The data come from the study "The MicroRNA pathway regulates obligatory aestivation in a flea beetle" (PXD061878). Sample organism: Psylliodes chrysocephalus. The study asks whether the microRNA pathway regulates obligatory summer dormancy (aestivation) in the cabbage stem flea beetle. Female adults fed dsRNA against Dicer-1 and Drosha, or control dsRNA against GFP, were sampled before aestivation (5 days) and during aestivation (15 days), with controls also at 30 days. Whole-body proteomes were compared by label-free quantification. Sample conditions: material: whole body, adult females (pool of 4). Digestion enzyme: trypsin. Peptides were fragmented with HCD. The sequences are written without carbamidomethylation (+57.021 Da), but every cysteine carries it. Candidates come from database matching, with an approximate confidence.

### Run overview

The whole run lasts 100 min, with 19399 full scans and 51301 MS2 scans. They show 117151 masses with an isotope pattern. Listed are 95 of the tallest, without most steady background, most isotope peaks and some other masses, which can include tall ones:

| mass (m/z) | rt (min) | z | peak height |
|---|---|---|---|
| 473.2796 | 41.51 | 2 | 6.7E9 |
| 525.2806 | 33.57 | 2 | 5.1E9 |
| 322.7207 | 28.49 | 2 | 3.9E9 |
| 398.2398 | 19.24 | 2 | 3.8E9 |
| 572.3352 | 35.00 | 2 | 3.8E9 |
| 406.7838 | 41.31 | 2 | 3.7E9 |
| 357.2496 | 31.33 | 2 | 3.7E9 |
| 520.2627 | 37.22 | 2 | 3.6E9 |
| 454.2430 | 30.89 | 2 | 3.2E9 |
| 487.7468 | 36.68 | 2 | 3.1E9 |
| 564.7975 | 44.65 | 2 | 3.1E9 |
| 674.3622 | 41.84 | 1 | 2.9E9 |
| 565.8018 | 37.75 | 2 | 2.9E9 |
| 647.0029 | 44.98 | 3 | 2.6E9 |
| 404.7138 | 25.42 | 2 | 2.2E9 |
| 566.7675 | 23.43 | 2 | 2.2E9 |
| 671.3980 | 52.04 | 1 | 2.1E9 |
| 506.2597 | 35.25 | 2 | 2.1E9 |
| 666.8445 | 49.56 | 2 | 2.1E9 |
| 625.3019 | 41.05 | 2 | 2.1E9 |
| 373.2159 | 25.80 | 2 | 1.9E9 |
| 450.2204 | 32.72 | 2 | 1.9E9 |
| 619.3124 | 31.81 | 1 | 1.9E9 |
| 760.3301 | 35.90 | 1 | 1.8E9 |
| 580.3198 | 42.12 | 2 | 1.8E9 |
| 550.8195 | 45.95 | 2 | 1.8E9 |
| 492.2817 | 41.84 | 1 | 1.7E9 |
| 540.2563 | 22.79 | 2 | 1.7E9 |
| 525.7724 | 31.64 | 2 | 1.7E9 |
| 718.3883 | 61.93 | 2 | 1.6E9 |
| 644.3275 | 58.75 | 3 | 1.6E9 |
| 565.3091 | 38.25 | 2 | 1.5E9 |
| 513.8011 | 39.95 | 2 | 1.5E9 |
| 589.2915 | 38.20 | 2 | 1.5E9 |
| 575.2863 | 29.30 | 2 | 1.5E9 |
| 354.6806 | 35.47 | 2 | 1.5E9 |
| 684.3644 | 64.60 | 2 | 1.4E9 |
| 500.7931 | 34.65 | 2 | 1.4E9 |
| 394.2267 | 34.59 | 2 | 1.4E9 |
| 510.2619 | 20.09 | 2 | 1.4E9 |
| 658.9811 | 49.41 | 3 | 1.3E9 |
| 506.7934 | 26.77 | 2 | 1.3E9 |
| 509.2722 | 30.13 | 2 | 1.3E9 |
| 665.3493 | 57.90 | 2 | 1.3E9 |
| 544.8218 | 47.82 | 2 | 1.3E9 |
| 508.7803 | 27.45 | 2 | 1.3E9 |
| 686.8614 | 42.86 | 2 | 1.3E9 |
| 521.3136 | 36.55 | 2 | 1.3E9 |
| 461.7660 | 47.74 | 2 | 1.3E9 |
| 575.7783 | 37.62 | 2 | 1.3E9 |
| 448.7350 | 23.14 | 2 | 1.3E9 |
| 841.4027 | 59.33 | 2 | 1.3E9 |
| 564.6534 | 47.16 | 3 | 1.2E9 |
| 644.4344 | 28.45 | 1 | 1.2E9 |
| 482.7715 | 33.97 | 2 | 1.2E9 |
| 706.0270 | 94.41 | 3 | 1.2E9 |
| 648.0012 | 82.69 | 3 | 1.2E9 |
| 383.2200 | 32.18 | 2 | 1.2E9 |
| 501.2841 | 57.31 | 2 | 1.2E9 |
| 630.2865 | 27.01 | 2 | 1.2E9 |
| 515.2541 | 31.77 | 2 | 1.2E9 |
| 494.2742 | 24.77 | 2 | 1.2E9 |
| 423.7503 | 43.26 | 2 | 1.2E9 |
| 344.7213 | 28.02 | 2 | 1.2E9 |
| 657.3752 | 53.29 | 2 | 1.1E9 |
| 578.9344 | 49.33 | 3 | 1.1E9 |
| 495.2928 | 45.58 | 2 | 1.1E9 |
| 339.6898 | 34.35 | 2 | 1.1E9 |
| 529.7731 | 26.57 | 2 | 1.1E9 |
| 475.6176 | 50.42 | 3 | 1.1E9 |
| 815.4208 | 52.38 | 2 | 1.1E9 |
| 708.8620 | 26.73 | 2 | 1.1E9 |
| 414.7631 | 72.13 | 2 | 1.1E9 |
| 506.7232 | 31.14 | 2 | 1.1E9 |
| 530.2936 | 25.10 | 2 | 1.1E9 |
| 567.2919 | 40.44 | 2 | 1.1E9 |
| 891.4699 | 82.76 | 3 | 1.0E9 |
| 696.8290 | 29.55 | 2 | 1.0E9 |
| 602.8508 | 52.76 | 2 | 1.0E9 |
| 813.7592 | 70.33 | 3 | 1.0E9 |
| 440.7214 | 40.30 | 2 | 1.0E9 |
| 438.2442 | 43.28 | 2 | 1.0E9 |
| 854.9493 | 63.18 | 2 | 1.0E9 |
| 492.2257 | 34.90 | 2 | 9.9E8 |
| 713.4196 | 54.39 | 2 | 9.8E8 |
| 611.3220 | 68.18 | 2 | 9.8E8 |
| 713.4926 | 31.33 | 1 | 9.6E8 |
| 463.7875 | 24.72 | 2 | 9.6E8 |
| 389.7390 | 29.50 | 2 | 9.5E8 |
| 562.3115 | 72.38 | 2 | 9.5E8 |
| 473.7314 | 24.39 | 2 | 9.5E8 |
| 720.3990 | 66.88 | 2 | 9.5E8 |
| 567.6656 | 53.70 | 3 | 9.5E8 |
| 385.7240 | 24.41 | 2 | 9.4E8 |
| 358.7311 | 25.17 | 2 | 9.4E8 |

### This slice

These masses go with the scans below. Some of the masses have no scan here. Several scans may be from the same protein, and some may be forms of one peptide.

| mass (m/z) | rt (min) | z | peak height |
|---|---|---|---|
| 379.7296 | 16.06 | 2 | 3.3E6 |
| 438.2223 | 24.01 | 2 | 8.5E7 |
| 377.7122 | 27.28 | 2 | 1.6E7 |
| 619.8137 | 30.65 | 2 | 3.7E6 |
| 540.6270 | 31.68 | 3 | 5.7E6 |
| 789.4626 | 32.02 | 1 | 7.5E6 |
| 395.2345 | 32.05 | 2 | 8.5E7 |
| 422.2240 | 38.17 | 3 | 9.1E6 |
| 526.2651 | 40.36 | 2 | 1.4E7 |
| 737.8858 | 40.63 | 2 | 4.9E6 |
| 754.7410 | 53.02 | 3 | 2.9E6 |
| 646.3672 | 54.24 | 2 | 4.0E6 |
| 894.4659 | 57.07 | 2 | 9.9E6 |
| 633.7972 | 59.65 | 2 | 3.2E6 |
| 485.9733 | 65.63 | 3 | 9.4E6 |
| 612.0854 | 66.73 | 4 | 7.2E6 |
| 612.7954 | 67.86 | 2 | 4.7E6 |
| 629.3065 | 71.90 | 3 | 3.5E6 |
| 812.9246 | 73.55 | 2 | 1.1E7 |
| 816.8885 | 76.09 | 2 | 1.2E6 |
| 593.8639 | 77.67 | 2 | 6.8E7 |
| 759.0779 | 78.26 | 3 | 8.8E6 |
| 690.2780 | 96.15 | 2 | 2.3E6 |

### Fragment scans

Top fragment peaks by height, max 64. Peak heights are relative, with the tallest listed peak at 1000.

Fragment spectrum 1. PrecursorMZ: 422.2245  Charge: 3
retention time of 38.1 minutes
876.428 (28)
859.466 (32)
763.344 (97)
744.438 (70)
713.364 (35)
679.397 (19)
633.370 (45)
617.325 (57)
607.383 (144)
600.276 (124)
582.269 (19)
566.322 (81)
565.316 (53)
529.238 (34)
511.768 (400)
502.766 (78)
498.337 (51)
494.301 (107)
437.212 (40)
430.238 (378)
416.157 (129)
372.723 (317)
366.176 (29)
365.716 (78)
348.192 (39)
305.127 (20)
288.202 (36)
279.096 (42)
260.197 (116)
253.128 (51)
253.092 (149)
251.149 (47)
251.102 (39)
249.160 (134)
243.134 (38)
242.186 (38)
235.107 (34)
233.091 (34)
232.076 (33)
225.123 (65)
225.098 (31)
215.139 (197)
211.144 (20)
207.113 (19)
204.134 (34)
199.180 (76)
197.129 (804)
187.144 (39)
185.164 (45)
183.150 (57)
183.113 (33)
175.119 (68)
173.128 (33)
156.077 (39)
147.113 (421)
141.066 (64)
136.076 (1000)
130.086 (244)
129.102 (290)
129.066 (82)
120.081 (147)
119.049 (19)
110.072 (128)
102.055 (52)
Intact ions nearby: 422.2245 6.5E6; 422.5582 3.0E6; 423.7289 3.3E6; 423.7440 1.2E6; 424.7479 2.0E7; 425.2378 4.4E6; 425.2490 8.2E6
Call: ELYDHLAYLK
Conf.: 0.99
Protein: Microtubule-actin cross-linking factor 1 (PSYICH_LOCUS2778, A0A9P0CN41)
Ions assigned:
- 136.08: immonium Y
- 147.11: y1
- 511.77: y8^2
- 430.24: y7^2
- 372.72: y6^2
- 129.10: y1-H2O
- 130.09: y1-NH3
- 215.14: a2
- 253.09: DH internal
- 607.38: y5
- 416.16: YDH internal
- 110.07: immonium H
- 260.20: y2
- 494.30: y4
- 502.77: y8-H2O^2
- 744.44: y6
- 225.12: b2-H2O
- 102.06: a1
- 251.15: HL internal
- 279.10: YD internal
- 437.21: DHLA internal
- 348.19: LAY internal
- 251.10: YD-CO internal
- 242.19: y2-H2O
- 243.13: b2
- 529.24: LYDH internal
- 235.11: AY internal
- 859.47: y7
- 225.10: DH-CO internal
- 366.18: DHL internal
- 207.11: AY-CO internal

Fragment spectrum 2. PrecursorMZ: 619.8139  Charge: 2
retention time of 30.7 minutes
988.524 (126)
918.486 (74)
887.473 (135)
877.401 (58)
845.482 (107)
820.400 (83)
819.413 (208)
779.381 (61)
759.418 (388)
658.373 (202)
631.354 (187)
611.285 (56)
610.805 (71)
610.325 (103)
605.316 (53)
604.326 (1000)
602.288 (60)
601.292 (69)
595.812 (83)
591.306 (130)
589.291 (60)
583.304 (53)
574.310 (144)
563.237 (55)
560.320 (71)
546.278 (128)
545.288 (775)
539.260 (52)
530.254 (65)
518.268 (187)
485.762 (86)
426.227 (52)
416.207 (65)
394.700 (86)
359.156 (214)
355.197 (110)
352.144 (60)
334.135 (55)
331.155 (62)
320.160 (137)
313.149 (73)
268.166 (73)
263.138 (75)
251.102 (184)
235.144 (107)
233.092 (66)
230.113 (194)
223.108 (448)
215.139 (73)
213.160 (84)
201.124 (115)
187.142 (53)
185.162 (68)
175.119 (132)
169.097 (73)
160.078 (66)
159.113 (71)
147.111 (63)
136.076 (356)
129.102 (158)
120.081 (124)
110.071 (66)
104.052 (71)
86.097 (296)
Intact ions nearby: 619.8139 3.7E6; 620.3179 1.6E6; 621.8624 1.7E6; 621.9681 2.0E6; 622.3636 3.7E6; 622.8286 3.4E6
Call: SYTQTIPLCR
Conf.: 0.99
Protein: glutathione transferase (PSYICH_LOCUS2885, A0A9P0CJN4)
Ions assigned:
- 545.29: y4
- 223.11: a2
- 759.42: y6
- 136.08: immonium Y
- 86.10: immonium L/I
- 658.37: y5
- 251.10: b2
- 887.47: y7
- 175.12: y1
- 988.52: y8
- 485.76: y8-H2O^2
- 610.81: precursor-H2O^2
- 233.09: b2-H2O
- 334.14: b3-H2O

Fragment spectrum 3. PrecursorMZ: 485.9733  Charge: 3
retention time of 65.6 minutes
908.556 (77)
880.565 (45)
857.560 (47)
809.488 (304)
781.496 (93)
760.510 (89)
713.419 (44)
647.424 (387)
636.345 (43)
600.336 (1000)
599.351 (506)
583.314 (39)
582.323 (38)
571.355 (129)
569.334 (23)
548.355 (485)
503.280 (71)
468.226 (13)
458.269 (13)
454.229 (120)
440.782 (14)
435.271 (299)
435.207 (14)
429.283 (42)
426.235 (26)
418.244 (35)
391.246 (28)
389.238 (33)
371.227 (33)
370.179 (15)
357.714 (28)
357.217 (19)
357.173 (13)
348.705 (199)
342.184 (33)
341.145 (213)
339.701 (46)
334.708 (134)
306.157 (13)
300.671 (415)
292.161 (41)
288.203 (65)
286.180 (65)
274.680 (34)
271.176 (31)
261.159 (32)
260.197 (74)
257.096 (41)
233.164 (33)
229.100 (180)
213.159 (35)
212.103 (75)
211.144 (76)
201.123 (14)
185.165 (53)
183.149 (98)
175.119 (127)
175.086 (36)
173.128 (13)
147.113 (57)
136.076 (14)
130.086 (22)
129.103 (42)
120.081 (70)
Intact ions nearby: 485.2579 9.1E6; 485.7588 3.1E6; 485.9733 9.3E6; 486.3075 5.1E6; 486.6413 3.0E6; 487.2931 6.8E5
Call: LRESLPLVIFLR
Conf.: 0.99
Protein: 40S ribosomal protein S4 (PSYICH_LOCUS8895, A0A9P0CVN0)
Ions assigned:
- 599.35: b5
- 548.36: y4
- 647.42: y5
- 809.49: b7
- 435.27: y3
- 348.71: b6^2
- 571.36: a5
- 175.12: y1
- 183.15: LP-CO internal
- 781.50: a7
- 760.51: y6
- 908.56: b8
- 211.14: LP internal
- 120.08: immonium F
- 288.20: y2
- 185.17: LV-CO internal
- 857.56: y7
- 339.70: b6-H2O^2
- 880.57: a8
- 429.28: y7^2
- 582.32: b5-NH3
- 418.24: y3-NH3
- 213.16: LV internal
- 274.68: y4^2
- 233.16: IF-CO internal
- 261.16: IF internal
- 271.18: y2-NH3
- 201.12: SL internal
- 173.13: SL-CO internal

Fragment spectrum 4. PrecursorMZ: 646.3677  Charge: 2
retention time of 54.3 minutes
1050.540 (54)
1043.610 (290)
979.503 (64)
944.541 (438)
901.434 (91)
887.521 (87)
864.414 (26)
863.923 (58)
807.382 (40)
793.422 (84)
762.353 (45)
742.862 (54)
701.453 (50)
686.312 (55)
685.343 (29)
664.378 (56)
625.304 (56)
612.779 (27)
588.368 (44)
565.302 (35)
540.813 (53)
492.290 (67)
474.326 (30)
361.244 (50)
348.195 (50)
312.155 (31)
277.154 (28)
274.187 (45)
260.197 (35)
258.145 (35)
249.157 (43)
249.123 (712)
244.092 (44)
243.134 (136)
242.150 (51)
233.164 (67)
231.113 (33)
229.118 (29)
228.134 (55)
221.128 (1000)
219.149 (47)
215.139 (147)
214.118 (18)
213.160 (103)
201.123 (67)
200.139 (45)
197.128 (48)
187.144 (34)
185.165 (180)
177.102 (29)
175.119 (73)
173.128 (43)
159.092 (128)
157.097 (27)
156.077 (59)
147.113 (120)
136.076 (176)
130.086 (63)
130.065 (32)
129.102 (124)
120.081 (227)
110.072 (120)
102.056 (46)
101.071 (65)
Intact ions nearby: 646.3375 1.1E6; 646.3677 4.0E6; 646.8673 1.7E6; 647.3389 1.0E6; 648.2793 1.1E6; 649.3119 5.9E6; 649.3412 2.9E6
Call: TFVGGELNLTLK
Conf.: 0.99
Protein: Adenosine deaminase (PSYICH_LOCUS11259, A0A9P0CVU0)
Ions assigned:
- 221.13: a2
- 249.12: b2
- 944.54: y9
- 1043.61: y10
- 120.08: immonium F
- 215.14: LT internal
- 243.13: EL internal
- 129.10: y1-H2O
- 147.11: y1
- 887.52: y8
- 130.09: y1-NH3
- 228.13: LN internal
- 348.20: b3
- 361.24: y3
- 701.45: y6
- 197.13: LT-H2O internal
- 102.06: immonium E
- 200.14: LN-CO internal
- 244.09: GGE internal
- 588.37: y5
- 260.20: y2
- 187.14: LT-CO internal
- 231.11: b2-H2O
- 474.33: y4
- 157.10: VG internal
- 214.12: VGG internal

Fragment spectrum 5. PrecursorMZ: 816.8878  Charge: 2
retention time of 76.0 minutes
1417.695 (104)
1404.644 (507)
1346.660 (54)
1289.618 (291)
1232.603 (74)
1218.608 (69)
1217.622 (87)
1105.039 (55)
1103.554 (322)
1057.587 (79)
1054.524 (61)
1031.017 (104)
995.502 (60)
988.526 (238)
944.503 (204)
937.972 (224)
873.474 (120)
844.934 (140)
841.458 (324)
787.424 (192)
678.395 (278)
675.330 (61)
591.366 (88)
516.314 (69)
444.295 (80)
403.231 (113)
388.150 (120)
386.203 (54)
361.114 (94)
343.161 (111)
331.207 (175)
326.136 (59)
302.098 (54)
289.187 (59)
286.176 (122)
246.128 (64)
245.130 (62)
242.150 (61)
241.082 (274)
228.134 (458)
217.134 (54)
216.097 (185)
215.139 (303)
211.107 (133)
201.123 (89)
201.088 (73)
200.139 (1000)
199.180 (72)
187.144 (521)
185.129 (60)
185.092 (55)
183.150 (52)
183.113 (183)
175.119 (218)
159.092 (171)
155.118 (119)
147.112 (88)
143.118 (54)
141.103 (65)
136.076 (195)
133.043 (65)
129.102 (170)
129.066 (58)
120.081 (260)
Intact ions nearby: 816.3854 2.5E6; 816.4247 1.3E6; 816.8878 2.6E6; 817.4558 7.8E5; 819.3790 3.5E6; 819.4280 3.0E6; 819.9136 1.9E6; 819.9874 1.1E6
Call: NLDGEDFYSFLGVR at M+1
Conf.: 0.99
Protein: Carboxylic ester hydrolase (PSYICH_LOCUS9903, A0A9P0CVE0)
Ions assigned:
- 200.14: a2
- 1404.64: y12
- 228.13: b2
- 841.46: y7
- 1103.55: y9
- 1289.62: y11
- 678.40: y6
- 120.08: immonium F
- 988.53: y8
- 175.12: y1
- 136.08: immonium Y
- 331.21: y3
- 211.11: b2-NH3
- 343.16: b3
- 591.37: y5
- 444.30: y4
- 1232.60: y10
- 326.14: b3-NH3
- 302.10: DGE internal

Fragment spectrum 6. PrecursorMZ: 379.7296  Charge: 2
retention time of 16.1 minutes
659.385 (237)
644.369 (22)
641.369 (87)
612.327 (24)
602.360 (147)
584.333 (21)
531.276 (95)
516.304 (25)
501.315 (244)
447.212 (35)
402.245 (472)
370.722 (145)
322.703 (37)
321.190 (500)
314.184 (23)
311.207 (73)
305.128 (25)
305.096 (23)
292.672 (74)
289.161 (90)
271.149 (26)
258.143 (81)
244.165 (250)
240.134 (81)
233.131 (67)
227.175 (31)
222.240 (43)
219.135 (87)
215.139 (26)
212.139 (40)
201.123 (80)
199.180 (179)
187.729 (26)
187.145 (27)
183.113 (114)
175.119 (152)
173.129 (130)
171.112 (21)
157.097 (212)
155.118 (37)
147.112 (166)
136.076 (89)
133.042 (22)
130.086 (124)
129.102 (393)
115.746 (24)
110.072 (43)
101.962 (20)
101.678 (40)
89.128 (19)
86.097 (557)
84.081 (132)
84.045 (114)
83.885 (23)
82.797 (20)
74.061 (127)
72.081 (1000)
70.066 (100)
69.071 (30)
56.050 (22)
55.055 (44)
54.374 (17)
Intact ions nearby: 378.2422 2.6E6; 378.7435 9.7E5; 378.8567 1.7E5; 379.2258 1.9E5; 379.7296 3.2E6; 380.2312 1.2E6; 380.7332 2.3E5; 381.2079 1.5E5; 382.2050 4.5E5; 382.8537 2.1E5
Call: VGTVINR
Conf.: 0.99
Protein: 40S ribosomal protein S4 (PSYICH_LOCUS8895, A0A9P0CVN0)
Ions assigned:
- 72.08: immonium V
- 86.10: immonium L/I
- 321.19: y6-H2O^2
- 402.25: y3
- 129.10: a2
- 501.32: y4
- 659.39: y6
- 157.10: b2
- 175.12: y1
- 602.36: y5
- 370.72: precursor-H2O^2
- 173.13: TV-CO internal
- 74.06: immonium T
- 183.11: TV-H2O internal
- 289.16: y2
- 641.37: y6-H2O
- 240.13: b3-H2O
- 258.14: b3
- 201.12: TV internal
- 271.15: y2-H2O
- 584.33: b6

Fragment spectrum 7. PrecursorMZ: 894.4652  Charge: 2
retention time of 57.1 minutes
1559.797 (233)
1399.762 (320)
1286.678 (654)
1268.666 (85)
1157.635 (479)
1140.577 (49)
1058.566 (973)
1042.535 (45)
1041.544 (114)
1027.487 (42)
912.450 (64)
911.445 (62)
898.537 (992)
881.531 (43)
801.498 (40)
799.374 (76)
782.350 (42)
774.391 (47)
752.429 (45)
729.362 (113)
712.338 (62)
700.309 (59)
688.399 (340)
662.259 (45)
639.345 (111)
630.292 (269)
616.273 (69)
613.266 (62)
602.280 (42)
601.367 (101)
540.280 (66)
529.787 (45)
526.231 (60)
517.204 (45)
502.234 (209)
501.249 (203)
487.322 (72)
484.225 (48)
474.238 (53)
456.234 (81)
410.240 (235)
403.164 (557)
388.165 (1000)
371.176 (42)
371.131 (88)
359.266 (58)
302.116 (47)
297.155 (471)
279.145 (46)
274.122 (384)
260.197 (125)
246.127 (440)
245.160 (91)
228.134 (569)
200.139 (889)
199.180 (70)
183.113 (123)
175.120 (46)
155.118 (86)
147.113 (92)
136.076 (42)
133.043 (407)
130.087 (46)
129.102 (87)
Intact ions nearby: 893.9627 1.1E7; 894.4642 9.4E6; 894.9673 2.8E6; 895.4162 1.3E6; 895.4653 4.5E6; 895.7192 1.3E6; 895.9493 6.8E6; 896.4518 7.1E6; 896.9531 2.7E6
Call: NICIEVCPISNQVLK at M+1
Conf.: 0.99
Protein: Adenosine deaminase (PSYICH_LOCUS11259, A0A9P0CVU0)
Ions assigned:
- 388.17: b3
- 898.54: y8
- 1058.57: y9
- 200.14: a2
- 1286.68: y11
- 228.13: b2
- 403.16: CIE internal
- 1157.64: y10
- 246.13: IC-CO internal
- 133.04: immonium C(cam)
- 274.12: IC internal
- 688.40: y6
- 1399.76: y12
- 630.29: b5
- 1559.80: y13
- 502.23: CIEV internal
- 501.25: b4
- 260.20: y2
- 1041.54: y9-NH3
- 729.36: b6
- 639.35: PISNQV internal
- 601.37: y5
- 147.11: y1
- 129.10: y1-H2O
- 1268.67: y11-H2O
- 487.32: y4
- 540.28: PISNQ internal
- 613.27: b5-NH3
- 712.34: b6-NH3
- 359.27: y3
- 484.23: b4-NH3
- 130.09: y1-NH3
- 529.79: y9^2
- 371.18: CPI internal

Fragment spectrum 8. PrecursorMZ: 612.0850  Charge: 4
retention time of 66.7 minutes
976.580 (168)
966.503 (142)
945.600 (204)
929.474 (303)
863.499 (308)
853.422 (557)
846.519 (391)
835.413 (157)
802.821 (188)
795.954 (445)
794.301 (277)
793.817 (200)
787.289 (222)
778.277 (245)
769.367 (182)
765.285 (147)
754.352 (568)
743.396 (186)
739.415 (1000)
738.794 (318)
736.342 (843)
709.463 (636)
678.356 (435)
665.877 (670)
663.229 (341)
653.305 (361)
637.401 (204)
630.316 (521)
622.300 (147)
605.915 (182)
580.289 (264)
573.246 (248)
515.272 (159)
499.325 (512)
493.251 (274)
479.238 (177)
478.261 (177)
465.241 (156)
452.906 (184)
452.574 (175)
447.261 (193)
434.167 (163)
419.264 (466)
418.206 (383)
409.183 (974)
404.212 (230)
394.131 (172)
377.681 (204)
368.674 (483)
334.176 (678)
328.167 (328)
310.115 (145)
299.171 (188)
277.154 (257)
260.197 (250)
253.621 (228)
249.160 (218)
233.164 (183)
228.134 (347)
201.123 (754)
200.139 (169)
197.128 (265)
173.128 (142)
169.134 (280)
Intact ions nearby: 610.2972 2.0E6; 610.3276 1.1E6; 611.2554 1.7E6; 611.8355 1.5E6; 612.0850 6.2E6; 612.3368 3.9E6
Call: KPILQGPELNPVMVWIHGGGFR
Conf.: 0.90
Protein: Carboxylic ester hydrolase (PSYICH_LOCUS9903, A0A9P0CVE0)
Ions assigned:
- 630.32: y6
- 678.36: y12^2
- 863.50: b8
- 929.47: y8
- 493.25: y5
- 637.40: b6
- 743.40: y7
- 452.91: y12^3+i
- 452.57: y12^3
- 976.58: b9
- 465.24: y8^2

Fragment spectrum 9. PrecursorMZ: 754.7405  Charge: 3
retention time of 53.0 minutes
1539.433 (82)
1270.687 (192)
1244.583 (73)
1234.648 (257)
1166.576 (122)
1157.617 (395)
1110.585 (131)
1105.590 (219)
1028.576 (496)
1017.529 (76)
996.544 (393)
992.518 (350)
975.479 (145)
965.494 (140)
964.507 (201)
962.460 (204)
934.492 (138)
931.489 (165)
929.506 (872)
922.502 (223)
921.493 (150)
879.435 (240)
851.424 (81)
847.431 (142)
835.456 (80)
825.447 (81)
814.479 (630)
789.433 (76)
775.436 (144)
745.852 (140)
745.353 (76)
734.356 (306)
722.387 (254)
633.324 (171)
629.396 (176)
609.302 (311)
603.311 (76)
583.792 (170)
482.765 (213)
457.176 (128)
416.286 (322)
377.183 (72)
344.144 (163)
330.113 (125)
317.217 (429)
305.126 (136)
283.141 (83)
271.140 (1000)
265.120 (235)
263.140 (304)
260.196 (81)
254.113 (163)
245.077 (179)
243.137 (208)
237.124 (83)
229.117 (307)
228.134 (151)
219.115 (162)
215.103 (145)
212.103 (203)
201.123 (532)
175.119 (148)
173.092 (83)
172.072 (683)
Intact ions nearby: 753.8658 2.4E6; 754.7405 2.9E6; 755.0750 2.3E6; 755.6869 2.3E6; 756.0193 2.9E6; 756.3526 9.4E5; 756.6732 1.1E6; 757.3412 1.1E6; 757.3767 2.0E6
Call: NGVLTEHQLLEVDGQNVVGLK
Conf.: 0.99
Protein: PDZ domain-containing protein (PSYICH_LOCUS1453, A0A9P0CIG3)
Ions assigned:
- 271.14: b3
- 929.51: y9
- 172.07: b2
- 814.48: y8
- 201.12: EV-CO internal
- 1028.58: y10
- 317.22: y3
- 1157.62: y11
- 996.54: y18^2
- 992.52: b9
- 416.29: y4
- 229.12: EV internal
- 734.36: b7-NH3
- 1234.65: b11
- 879.44: b8
- 1105.59: b10
- 964.51: b18-H2O^2
- 1270.69: y12
- 629.40: y6
- 931.49: y17-NH3^2
- 254.11: b3-NH3
- 344.14: EVD internal
- 975.48: b9-NH3
- 215.10: VD internal
- 260.20: y2

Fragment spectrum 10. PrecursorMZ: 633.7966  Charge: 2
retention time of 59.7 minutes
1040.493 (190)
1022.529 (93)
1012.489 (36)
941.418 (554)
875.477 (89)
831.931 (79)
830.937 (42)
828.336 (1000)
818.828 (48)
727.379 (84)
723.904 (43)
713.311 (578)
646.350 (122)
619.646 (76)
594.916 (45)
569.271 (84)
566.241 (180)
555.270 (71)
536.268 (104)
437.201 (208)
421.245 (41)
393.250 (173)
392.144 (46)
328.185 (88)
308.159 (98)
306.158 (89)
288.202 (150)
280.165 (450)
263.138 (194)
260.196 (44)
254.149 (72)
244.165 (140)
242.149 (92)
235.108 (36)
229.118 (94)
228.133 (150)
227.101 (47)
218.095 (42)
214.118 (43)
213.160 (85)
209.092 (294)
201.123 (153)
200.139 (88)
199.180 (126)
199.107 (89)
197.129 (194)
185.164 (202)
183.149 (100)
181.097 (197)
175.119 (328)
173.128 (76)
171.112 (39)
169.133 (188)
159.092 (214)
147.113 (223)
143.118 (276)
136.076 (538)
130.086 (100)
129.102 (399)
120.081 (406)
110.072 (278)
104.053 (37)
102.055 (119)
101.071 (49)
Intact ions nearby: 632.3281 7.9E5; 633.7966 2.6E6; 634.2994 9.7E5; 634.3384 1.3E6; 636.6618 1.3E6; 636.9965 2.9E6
Call: EPVLDFEMMR
Conf.: 0.99
Protein: Glycerophosphocholine phosphodiesterase (PSYICH_LOCUS9304, A0A9P0D2H3)
Ions assigned:
- 828.34: y6
- 713.31: y5
- 941.42: y7
- 120.08: immonium F
- 175.12: y1
- 209.09: b2-H2O
- 437.20: y3
- 185.16: VL-CO internal
- 197.13: PV internal
- 1040.49: y8
- 169.13: PV-CO internal
- 566.24: y4
- 201.12: LD-CO internal
- 102.06: a1
- 536.27: b5-H2O
- 308.16: b3-H2O
- 229.12: LD internal
- 306.16: y2
- 199.11: a2
- 328.19: VLD internal
- 213.16: VL internal
- 569.27: y9^2
- 227.10: b2
- 392.14: DFE internal
- 421.25: b4-H2O
- 104.05: immonium M

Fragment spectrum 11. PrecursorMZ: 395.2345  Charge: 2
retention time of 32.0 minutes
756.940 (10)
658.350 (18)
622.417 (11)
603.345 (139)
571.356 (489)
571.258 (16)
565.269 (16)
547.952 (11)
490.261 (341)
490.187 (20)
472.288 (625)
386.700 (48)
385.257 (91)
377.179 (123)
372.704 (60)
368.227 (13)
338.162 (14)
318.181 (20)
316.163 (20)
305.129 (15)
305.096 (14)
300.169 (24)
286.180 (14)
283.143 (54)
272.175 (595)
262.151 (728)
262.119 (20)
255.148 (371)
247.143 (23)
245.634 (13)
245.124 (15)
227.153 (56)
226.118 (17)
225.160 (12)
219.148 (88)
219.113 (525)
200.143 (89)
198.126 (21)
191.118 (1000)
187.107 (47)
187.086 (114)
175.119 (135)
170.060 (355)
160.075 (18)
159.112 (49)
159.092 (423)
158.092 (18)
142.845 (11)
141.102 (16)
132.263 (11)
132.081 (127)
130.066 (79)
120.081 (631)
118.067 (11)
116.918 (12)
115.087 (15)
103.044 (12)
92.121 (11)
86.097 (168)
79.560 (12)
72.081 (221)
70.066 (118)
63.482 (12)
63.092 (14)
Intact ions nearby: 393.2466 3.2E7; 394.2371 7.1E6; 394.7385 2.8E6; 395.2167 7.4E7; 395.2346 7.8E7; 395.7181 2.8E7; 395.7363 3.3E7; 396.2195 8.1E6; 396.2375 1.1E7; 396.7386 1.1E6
Call: AFVSLPR
Conf.: 0.98
Protein: 40S ribosomal protein S4 (PSYICH_LOCUS8895, A0A9P0CVN0)
Ions assigned:
- 191.12: a2
- 120.08: immonium F
- 472.29: y4
- 272.18: y2
- 219.11: b2
- 571.36: y5
- 255.15: y2-NH3
- 72.08: immonium V
- 86.10: immonium L/I
- 175.12: y1
- 70.07: immonium P
- 385.26: y3
- 219.15: FV-CO internal
- 159.11: VS-CO internal
- 187.11: VS internal
- 300.17: b3-H2O
- 247.14: FV internal
- 318.18: b3
- 158.09: y1-NH3
- 286.18: y5^2
- 368.23: y3-NH3

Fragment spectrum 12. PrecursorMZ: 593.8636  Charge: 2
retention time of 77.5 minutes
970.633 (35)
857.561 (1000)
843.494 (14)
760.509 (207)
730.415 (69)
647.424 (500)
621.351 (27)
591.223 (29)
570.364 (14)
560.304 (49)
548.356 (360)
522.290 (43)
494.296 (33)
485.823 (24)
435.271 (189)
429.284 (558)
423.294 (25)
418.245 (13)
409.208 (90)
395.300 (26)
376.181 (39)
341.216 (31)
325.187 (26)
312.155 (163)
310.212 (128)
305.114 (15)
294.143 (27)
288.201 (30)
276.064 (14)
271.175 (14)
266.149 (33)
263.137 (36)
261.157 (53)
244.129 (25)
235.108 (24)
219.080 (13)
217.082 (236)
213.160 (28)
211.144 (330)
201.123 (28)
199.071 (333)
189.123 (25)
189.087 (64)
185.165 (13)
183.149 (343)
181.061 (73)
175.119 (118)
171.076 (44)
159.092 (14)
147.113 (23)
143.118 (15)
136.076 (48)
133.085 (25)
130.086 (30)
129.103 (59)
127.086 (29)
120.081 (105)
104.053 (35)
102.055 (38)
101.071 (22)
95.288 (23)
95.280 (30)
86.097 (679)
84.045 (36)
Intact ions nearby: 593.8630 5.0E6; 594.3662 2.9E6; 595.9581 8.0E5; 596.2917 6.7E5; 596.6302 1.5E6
Against scan 3, the neutral mass is about 269.19 Da lighter. Shared peaks include that scan's y1, y2, y3, y4, y5, y6, y7 and y7^2.
Call: ESLPLVIFLR
Conf.: 0.99
Protein: 40S ribosomal protein S4 (PSYICH_LOCUS8895, A0A9P0CVN0)
Ions assigned:
- 857.56: y7
- 86.10: immonium L/I
- 429.28: y7^2
- 647.42: y5
- 548.36: y4
- 183.15: LP-CO internal
- 199.07: b2-H2O
- 211.14: LP internal
- 217.08: b2
- 760.51: y6
- 435.27: y3
- 312.16: b3-H2O
- 310.21: PLV internal
- 175.12: y1
- 120.08: immonium F
- 409.21: b4-H2O
- 189.09: a2
- 522.29: b5-H2O
- 102.06: a1
- 84.05: immonium E-H2O
- 288.20: y2
- 201.12: SL internal
- 213.16: LV internal
- 423.29: LPLV internal
- 485.82: y8^2
- 271.18: y2-NH3
- 570.36: PLVIF internal
- 185.17: LV-CO internal
- 418.25: y3-NH3

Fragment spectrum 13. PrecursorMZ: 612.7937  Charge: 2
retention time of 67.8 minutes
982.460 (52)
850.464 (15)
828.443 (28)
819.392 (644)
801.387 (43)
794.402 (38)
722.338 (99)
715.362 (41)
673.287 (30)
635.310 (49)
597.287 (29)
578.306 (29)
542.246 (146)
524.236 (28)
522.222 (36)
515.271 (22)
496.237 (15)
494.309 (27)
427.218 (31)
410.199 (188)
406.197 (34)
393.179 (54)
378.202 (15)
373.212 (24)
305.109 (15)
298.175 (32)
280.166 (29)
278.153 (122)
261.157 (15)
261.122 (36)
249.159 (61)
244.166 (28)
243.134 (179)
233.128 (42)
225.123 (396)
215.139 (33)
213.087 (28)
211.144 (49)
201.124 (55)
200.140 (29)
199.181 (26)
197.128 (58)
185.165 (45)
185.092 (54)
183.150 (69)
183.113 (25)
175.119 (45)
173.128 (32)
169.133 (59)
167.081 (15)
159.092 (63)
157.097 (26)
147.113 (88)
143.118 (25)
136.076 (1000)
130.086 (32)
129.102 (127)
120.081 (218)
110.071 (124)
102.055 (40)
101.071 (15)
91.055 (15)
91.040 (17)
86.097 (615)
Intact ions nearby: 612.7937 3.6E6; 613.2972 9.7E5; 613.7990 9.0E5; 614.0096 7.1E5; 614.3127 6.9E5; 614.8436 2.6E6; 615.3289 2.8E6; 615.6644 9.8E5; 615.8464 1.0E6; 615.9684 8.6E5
Call: [+42.0106]-SLYPSLEDMK
Conf.: 0.99
Protein: PDZ domain-containing protein (PSYICH_LOCUS1453, A0A9P0CIG3)
Ions assigned:
- 136.08: immonium Y
- 819.39: y7
- 86.10: immonium L/I
- 225.12: b2-H2O
- 410.20: y7^2
- 243.13: b2
- 542.25: PSLED internal
- 129.10: y1-H2O
- 278.15: y2
- 722.34: y6
- 147.11: y1
- 201.12: SL internal
- 393.18: y3
- 185.09: PS internal
- 982.46: y8
- 635.31: y5
- 801.39: y7-H2O
- 233.13: YP-CO internal
- 102.06: a1
- 261.12: YP internal
- 522.22: y4
- 406.20: b3
- 215.14: a2
- 130.09: y1-NH3
- 173.13: SL-CO internal
- 298.18: PSL internal
- 427.22: PSLE internal
- 673.29: PSLEDM internal
- 280.17: PSL-H2O internal
- 157.10: PS-CO internal
- 183.11: SL-H2O internal
- 167.08: PS-H2O internal
- 378.20: a3

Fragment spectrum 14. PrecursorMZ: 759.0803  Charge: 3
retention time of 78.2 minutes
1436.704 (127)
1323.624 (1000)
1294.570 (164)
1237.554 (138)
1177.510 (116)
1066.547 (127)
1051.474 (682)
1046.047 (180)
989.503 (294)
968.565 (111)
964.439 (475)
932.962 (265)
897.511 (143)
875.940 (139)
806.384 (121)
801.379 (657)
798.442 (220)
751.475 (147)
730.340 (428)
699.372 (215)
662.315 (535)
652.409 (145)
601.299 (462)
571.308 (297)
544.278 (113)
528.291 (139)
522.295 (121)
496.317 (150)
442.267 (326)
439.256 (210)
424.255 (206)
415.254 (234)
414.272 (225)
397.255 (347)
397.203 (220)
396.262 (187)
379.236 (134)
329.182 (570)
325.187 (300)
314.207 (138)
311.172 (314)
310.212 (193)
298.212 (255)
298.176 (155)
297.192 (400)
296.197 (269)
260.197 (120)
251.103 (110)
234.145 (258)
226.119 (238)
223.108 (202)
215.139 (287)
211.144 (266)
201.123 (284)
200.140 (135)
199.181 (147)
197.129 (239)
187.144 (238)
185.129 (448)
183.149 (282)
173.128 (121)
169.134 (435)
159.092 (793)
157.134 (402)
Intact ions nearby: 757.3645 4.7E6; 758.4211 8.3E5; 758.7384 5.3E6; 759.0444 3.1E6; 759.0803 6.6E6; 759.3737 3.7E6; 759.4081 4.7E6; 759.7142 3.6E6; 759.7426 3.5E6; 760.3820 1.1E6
Call: AGPVVTITVIPCFLYDHMIK at M+1
Conf.: 0.90
Protein: PDZ domain-containing protein (PSYICH_LOCUS1453, A0A9P0CIG3)
Ions assigned:
- 1323.62: y10
- 662.32: y10^2
- 297.19: a4
- 325.19: b4
- 226.12: b3
- 424.26: b5
- 396.26: a5
- 528.29: y4
- 1066.55: y8
- 1436.70: y11
- 806.38: y6
- 260.20: y2

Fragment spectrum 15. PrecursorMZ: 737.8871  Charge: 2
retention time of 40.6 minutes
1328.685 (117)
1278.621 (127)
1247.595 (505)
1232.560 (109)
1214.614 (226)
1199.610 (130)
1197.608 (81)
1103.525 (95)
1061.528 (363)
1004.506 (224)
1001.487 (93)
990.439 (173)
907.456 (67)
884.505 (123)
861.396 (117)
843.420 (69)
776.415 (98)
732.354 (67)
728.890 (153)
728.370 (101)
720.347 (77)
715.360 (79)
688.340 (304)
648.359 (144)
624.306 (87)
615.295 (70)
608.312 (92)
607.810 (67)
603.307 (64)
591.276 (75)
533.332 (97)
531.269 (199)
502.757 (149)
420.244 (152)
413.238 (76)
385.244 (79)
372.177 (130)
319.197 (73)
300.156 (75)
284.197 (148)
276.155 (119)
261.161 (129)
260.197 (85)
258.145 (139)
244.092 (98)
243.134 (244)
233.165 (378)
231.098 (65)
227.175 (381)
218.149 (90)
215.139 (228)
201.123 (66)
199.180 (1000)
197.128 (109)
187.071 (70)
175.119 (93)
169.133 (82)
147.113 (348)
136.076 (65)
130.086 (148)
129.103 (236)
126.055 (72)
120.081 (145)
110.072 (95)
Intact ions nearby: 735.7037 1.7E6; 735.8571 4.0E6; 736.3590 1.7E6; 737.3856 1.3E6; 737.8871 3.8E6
Call: LIGEGPMQDITTAK at M+1
Conf.: 0.90
Protein: Stabilizer of axonemal microtubules 1 (PSYICH_LOCUS6554, A0A9P0CVF4)
Ions assigned:
- 199.18: a2
- 1247.60: y12
- 227.18: b2
- 1061.53: y10
- 147.11: y1
- 129.10: y1-H2O
- 215.14: IT internal
- 1004.51: y9
- 531.27: y10^2
- 420.24: y4
- 502.76: y9^2
- 130.09: y1-NH3
- 284.20: b3
- 648.36: y6
- 197.13: IT-H2O internal
- 776.42: y7
- 244.09: QD internal
- 533.33: y5
- 218.15: y2
- 624.31: y12^2
- 385.24: a4
- 413.24: b4
- 300.16: IGE internal
- 319.20: y3
- 187.07: GE internal
- 615.30: y12-H2O^2
- 907.46: y8
- 201.12: y2-NH3

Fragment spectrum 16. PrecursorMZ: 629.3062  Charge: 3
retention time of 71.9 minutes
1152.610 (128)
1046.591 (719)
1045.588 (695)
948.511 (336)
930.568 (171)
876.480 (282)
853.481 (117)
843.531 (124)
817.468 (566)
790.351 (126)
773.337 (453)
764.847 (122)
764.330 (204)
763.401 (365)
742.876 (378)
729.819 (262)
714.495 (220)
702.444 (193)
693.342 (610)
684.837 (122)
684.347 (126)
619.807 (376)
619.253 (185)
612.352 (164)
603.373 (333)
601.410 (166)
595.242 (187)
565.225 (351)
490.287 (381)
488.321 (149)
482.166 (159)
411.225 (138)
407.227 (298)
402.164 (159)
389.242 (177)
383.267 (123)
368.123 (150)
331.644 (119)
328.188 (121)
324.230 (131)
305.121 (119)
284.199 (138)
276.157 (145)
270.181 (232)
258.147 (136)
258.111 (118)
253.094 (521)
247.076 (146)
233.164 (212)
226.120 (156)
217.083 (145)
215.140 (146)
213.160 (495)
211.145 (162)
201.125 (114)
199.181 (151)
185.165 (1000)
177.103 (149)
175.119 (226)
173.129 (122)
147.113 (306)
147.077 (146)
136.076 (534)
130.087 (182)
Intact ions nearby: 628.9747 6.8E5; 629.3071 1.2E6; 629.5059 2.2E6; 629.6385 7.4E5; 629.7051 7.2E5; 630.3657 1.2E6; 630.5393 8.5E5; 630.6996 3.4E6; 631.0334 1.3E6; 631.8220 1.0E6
Call: TDANYPAGFMDVITIEK at M+1
Conf.: 0.99
Protein: 40S ribosomal protein S4 (PSYICH_LOCUS8895, A0A9P0CVN0)
Ions assigned:
- 817.47: y7
- 136.08: immonium Y
- 490.29: y4
- 565.23: b5
- 948.51: y8
- 603.37: y5
- 147.11: y1
- 702.44: y6
- 619.25: PAGFMD internal
- 130.09: y1-NH3
- 389.24: y3
- 402.16: b4
- 226.12: PAG internal
- 217.08: b2
- 276.16: y2
- 258.15: y2-H2O
- 1152.61: y10
- 790.35: b8
- 328.19: DVI internal

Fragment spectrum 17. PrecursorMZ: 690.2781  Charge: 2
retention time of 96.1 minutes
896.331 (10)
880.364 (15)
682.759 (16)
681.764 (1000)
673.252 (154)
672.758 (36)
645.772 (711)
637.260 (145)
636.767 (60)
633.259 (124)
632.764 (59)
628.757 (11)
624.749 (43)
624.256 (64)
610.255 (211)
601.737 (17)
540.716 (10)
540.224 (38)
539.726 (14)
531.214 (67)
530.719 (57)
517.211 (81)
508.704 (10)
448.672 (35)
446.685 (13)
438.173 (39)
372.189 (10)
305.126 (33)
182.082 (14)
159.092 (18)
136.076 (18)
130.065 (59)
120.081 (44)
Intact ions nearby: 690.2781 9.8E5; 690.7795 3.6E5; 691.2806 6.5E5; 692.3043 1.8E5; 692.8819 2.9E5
Call: unidentified

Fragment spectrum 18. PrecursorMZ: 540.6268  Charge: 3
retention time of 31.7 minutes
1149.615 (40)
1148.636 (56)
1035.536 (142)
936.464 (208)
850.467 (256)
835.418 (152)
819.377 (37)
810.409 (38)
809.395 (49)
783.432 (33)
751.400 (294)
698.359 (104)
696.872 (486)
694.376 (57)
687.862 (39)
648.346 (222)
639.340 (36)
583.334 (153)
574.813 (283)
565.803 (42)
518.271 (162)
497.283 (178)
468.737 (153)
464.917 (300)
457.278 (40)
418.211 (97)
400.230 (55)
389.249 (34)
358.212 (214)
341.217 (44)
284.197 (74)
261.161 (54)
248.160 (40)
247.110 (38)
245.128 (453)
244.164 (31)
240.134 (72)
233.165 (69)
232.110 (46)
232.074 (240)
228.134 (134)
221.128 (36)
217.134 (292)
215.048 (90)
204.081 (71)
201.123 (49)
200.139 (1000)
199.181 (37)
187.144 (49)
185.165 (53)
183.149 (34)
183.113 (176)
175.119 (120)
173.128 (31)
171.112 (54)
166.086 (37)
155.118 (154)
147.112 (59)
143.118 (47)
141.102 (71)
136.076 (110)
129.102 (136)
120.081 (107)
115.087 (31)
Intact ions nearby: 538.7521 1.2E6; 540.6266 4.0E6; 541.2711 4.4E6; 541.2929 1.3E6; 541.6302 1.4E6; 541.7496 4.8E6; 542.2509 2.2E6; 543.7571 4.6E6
Call: NIPFIVTHDGHTLR
Conf.: 0.99
Protein: 40S ribosomal protein S4 (PSYICH_LOCUS8895, A0A9P0CVN0)
Ions assigned:
- 200.14: a2
- 696.87: y12^2
- 245.13: PF internal
- 464.92: y12^3
- 217.13: PF-CO internal
- 574.81: y10^2
- 648.35: y11^2
- 358.21: IPF internal
- 936.46: y8
- 183.11: VT-H2O internal
- 518.27: y9^2
- 583.33: y5
- 468.74: y8^2
- 835.42: y7
- 1035.54: y9
- 228.13: b2
- 175.12: y1
- 120.08: immonium F
- 698.36: y6
- 418.21: y7^2
- 233.17: FI-CO internal
- 261.16: FI internal
- 201.12: VT internal
- 565.80: y10-H2O^2
- 457.28: PFIV internal
- 687.86: y12-H2O^2
- 639.34: y11-H2O^2
- 389.25: y3
- 173.13: VT-CO internal

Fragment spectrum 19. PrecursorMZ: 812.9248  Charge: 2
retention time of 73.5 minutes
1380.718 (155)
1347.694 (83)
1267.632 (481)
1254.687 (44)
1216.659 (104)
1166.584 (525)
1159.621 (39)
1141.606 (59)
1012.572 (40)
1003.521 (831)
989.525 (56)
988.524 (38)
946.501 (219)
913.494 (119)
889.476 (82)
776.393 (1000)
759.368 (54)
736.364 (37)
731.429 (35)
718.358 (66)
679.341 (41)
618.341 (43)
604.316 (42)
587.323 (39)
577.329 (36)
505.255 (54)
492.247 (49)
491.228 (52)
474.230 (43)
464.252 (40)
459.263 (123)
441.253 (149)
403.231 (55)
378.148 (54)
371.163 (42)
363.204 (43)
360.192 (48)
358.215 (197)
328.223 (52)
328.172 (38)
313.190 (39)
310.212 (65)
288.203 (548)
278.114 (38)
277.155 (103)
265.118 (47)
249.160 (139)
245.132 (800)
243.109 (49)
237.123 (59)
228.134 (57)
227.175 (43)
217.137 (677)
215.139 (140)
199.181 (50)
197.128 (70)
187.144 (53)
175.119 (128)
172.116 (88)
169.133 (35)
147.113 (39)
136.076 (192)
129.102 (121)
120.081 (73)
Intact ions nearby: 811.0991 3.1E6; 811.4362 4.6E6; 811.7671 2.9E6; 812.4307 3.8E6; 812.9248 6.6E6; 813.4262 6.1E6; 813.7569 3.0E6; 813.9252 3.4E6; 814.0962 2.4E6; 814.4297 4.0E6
Call: MLLTYGGIPFEDIR
Conf.: 0.99
Protein: glutathione transferase (PSYICH_LOCUS2885, A0A9P0CJN4)
Ions assigned:
- 776.39: y6
- 1003.52: y9
- 245.13: b2
- 217.14: a2
- 288.20: y2
- 1166.58: y10
- 1267.63: y11
- 946.50: b9
- 358.22: b3
- 136.08: immonium Y
- 1380.72: y12
- 441.25: b4-H2O
- 215.14: LT internal
- 175.12: y1
- 459.26: b4
- 889.48: y7
- 120.08: immonium F
- 197.13: LT-H2O internal
- 718.36: b7-H2O
- 310.21: LLT-H2O internal
- 237.12: TY-CO internal
- 228.13: GGI internal
- 403.23: y3
- 759.37: y6-NH3
- 187.14: LT-CO internal
- 328.22: LLT internal
- 199.18: LL-CO internal
- 265.12: TY internal
- 227.18: LL internal
- 604.32: b5-H2O
- 278.11: YGG internal
- 736.36: b7

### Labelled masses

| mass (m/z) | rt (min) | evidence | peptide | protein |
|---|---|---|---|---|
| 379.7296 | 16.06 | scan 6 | VGTVINR | 40S ribosomal protein S4 (A0A9P0CVN0) |
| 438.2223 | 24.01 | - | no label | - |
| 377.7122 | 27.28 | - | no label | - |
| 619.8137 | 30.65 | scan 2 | SYTQTIPLCR | glutathione transferase (A0A9P0CJN4) |
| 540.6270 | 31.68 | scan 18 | NIPFIVTHDGHTLR | 40S ribosomal protein S4 (A0A9P0CVN0) |
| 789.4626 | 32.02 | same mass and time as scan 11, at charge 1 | AFVSLPR | 40S ribosomal protein S4 (A0A9P0CVN0) |
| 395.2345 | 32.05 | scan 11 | AFVSLPR | 40S ribosomal protein S4 (A0A9P0CVN0) |
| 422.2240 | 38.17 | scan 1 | ELYDHLAYLK | Microtubule-actin cross-linking factor 1 (A0A9P0CN41) |
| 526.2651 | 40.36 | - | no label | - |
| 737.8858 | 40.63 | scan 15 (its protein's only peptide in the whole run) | LIGEGPMQDITTAK at M+1 | Stabilizer of axonemal microtubules 1 (A0A9P0CVF4) (rests on one peptide) |
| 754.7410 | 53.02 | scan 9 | NGVLTEHQLLEVDGQNVVGLK | PDZ domain-containing protein (A0A9P0CIG3) |
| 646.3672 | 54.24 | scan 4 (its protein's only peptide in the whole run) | TFVGGELNLTLK | Adenosine deaminase (A0A9P0CVU0) (rests on one peptide) |
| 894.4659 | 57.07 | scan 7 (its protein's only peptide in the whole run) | NICIEVCPISNQVLK at M+1 | Adenosine deaminase (A0A9P0CVU0) (rests on one peptide) |
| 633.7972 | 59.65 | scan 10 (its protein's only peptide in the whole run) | EPVLDFEMMR | Glycerophosphocholine phosphodiesterase (A0A9P0D2H3) (rests on one peptide) |
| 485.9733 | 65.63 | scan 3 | LRESLPLVIFLR | 40S ribosomal protein S4 (A0A9P0CVN0) |
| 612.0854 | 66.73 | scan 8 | KPILQGPELNPVMVWIHGGGFR | Carboxylic ester hydrolase (A0A9P0CVE0) |
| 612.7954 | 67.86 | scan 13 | [+42.0106]-SLYPSLEDMK | PDZ domain-containing protein (A0A9P0CIG3) |
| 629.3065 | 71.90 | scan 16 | TDANYPAGFMDVITIEK at M+1 | 40S ribosomal protein S4 (A0A9P0CVN0) |
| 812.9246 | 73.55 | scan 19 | MLLTYGGIPFEDIR | glutathione transferase (A0A9P0CJN4) |
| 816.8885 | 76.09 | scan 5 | NLDGEDFYSFLGVR at M+1 | Carboxylic ester hydrolase (A0A9P0CVE0) |
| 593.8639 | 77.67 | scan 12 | ESLPLVIFLR | 40S ribosomal protein S4 (A0A9P0CVN0) |
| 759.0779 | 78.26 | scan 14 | AGPVVTITVIPCFLYDHMIK at M+1 | PDZ domain-containing protein (A0A9P0CIG3) |
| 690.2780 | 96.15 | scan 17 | no label | - |

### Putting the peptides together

- Scans 2 and 19: 2 peptides of glutathione transferase (PSYICH_LOCUS2885, A0A9P0CJN4). These scans cover residues 21-34 and 61-70 of its 213 residues.
- Scans 3, 6, 11, 12, 16 and 18: 6 peptides of 40S ribosomal protein S4 (PSYICH_LOCUS8895, A0A9P0CVN0). These scans cover residues 38-49, 78-94, 135-148, 192-198 and 234-240 of its 261 residues.
- Scans 4 and 7: 2 peptides of Adenosine deaminase (PSYICH_LOCUS11259, A0A9P0CVU0). These scans cover residues 43-54 and 392-406 of its 505 residues.
- Scans 5 and 8: 2 peptides of Carboxylic ester hydrolase (PSYICH_LOCUS9903, A0A9P0CVE0). These scans cover residues 20-33 and 94-115 of its 524 residues.
- Scans 9, 13 and 14: 3 peptides of PDZ domain-containing protein (PSYICH_LOCUS1453, A0A9P0CIG3). These scans cover residues 2-11, 242-262 and 273-292 of its 310 residues.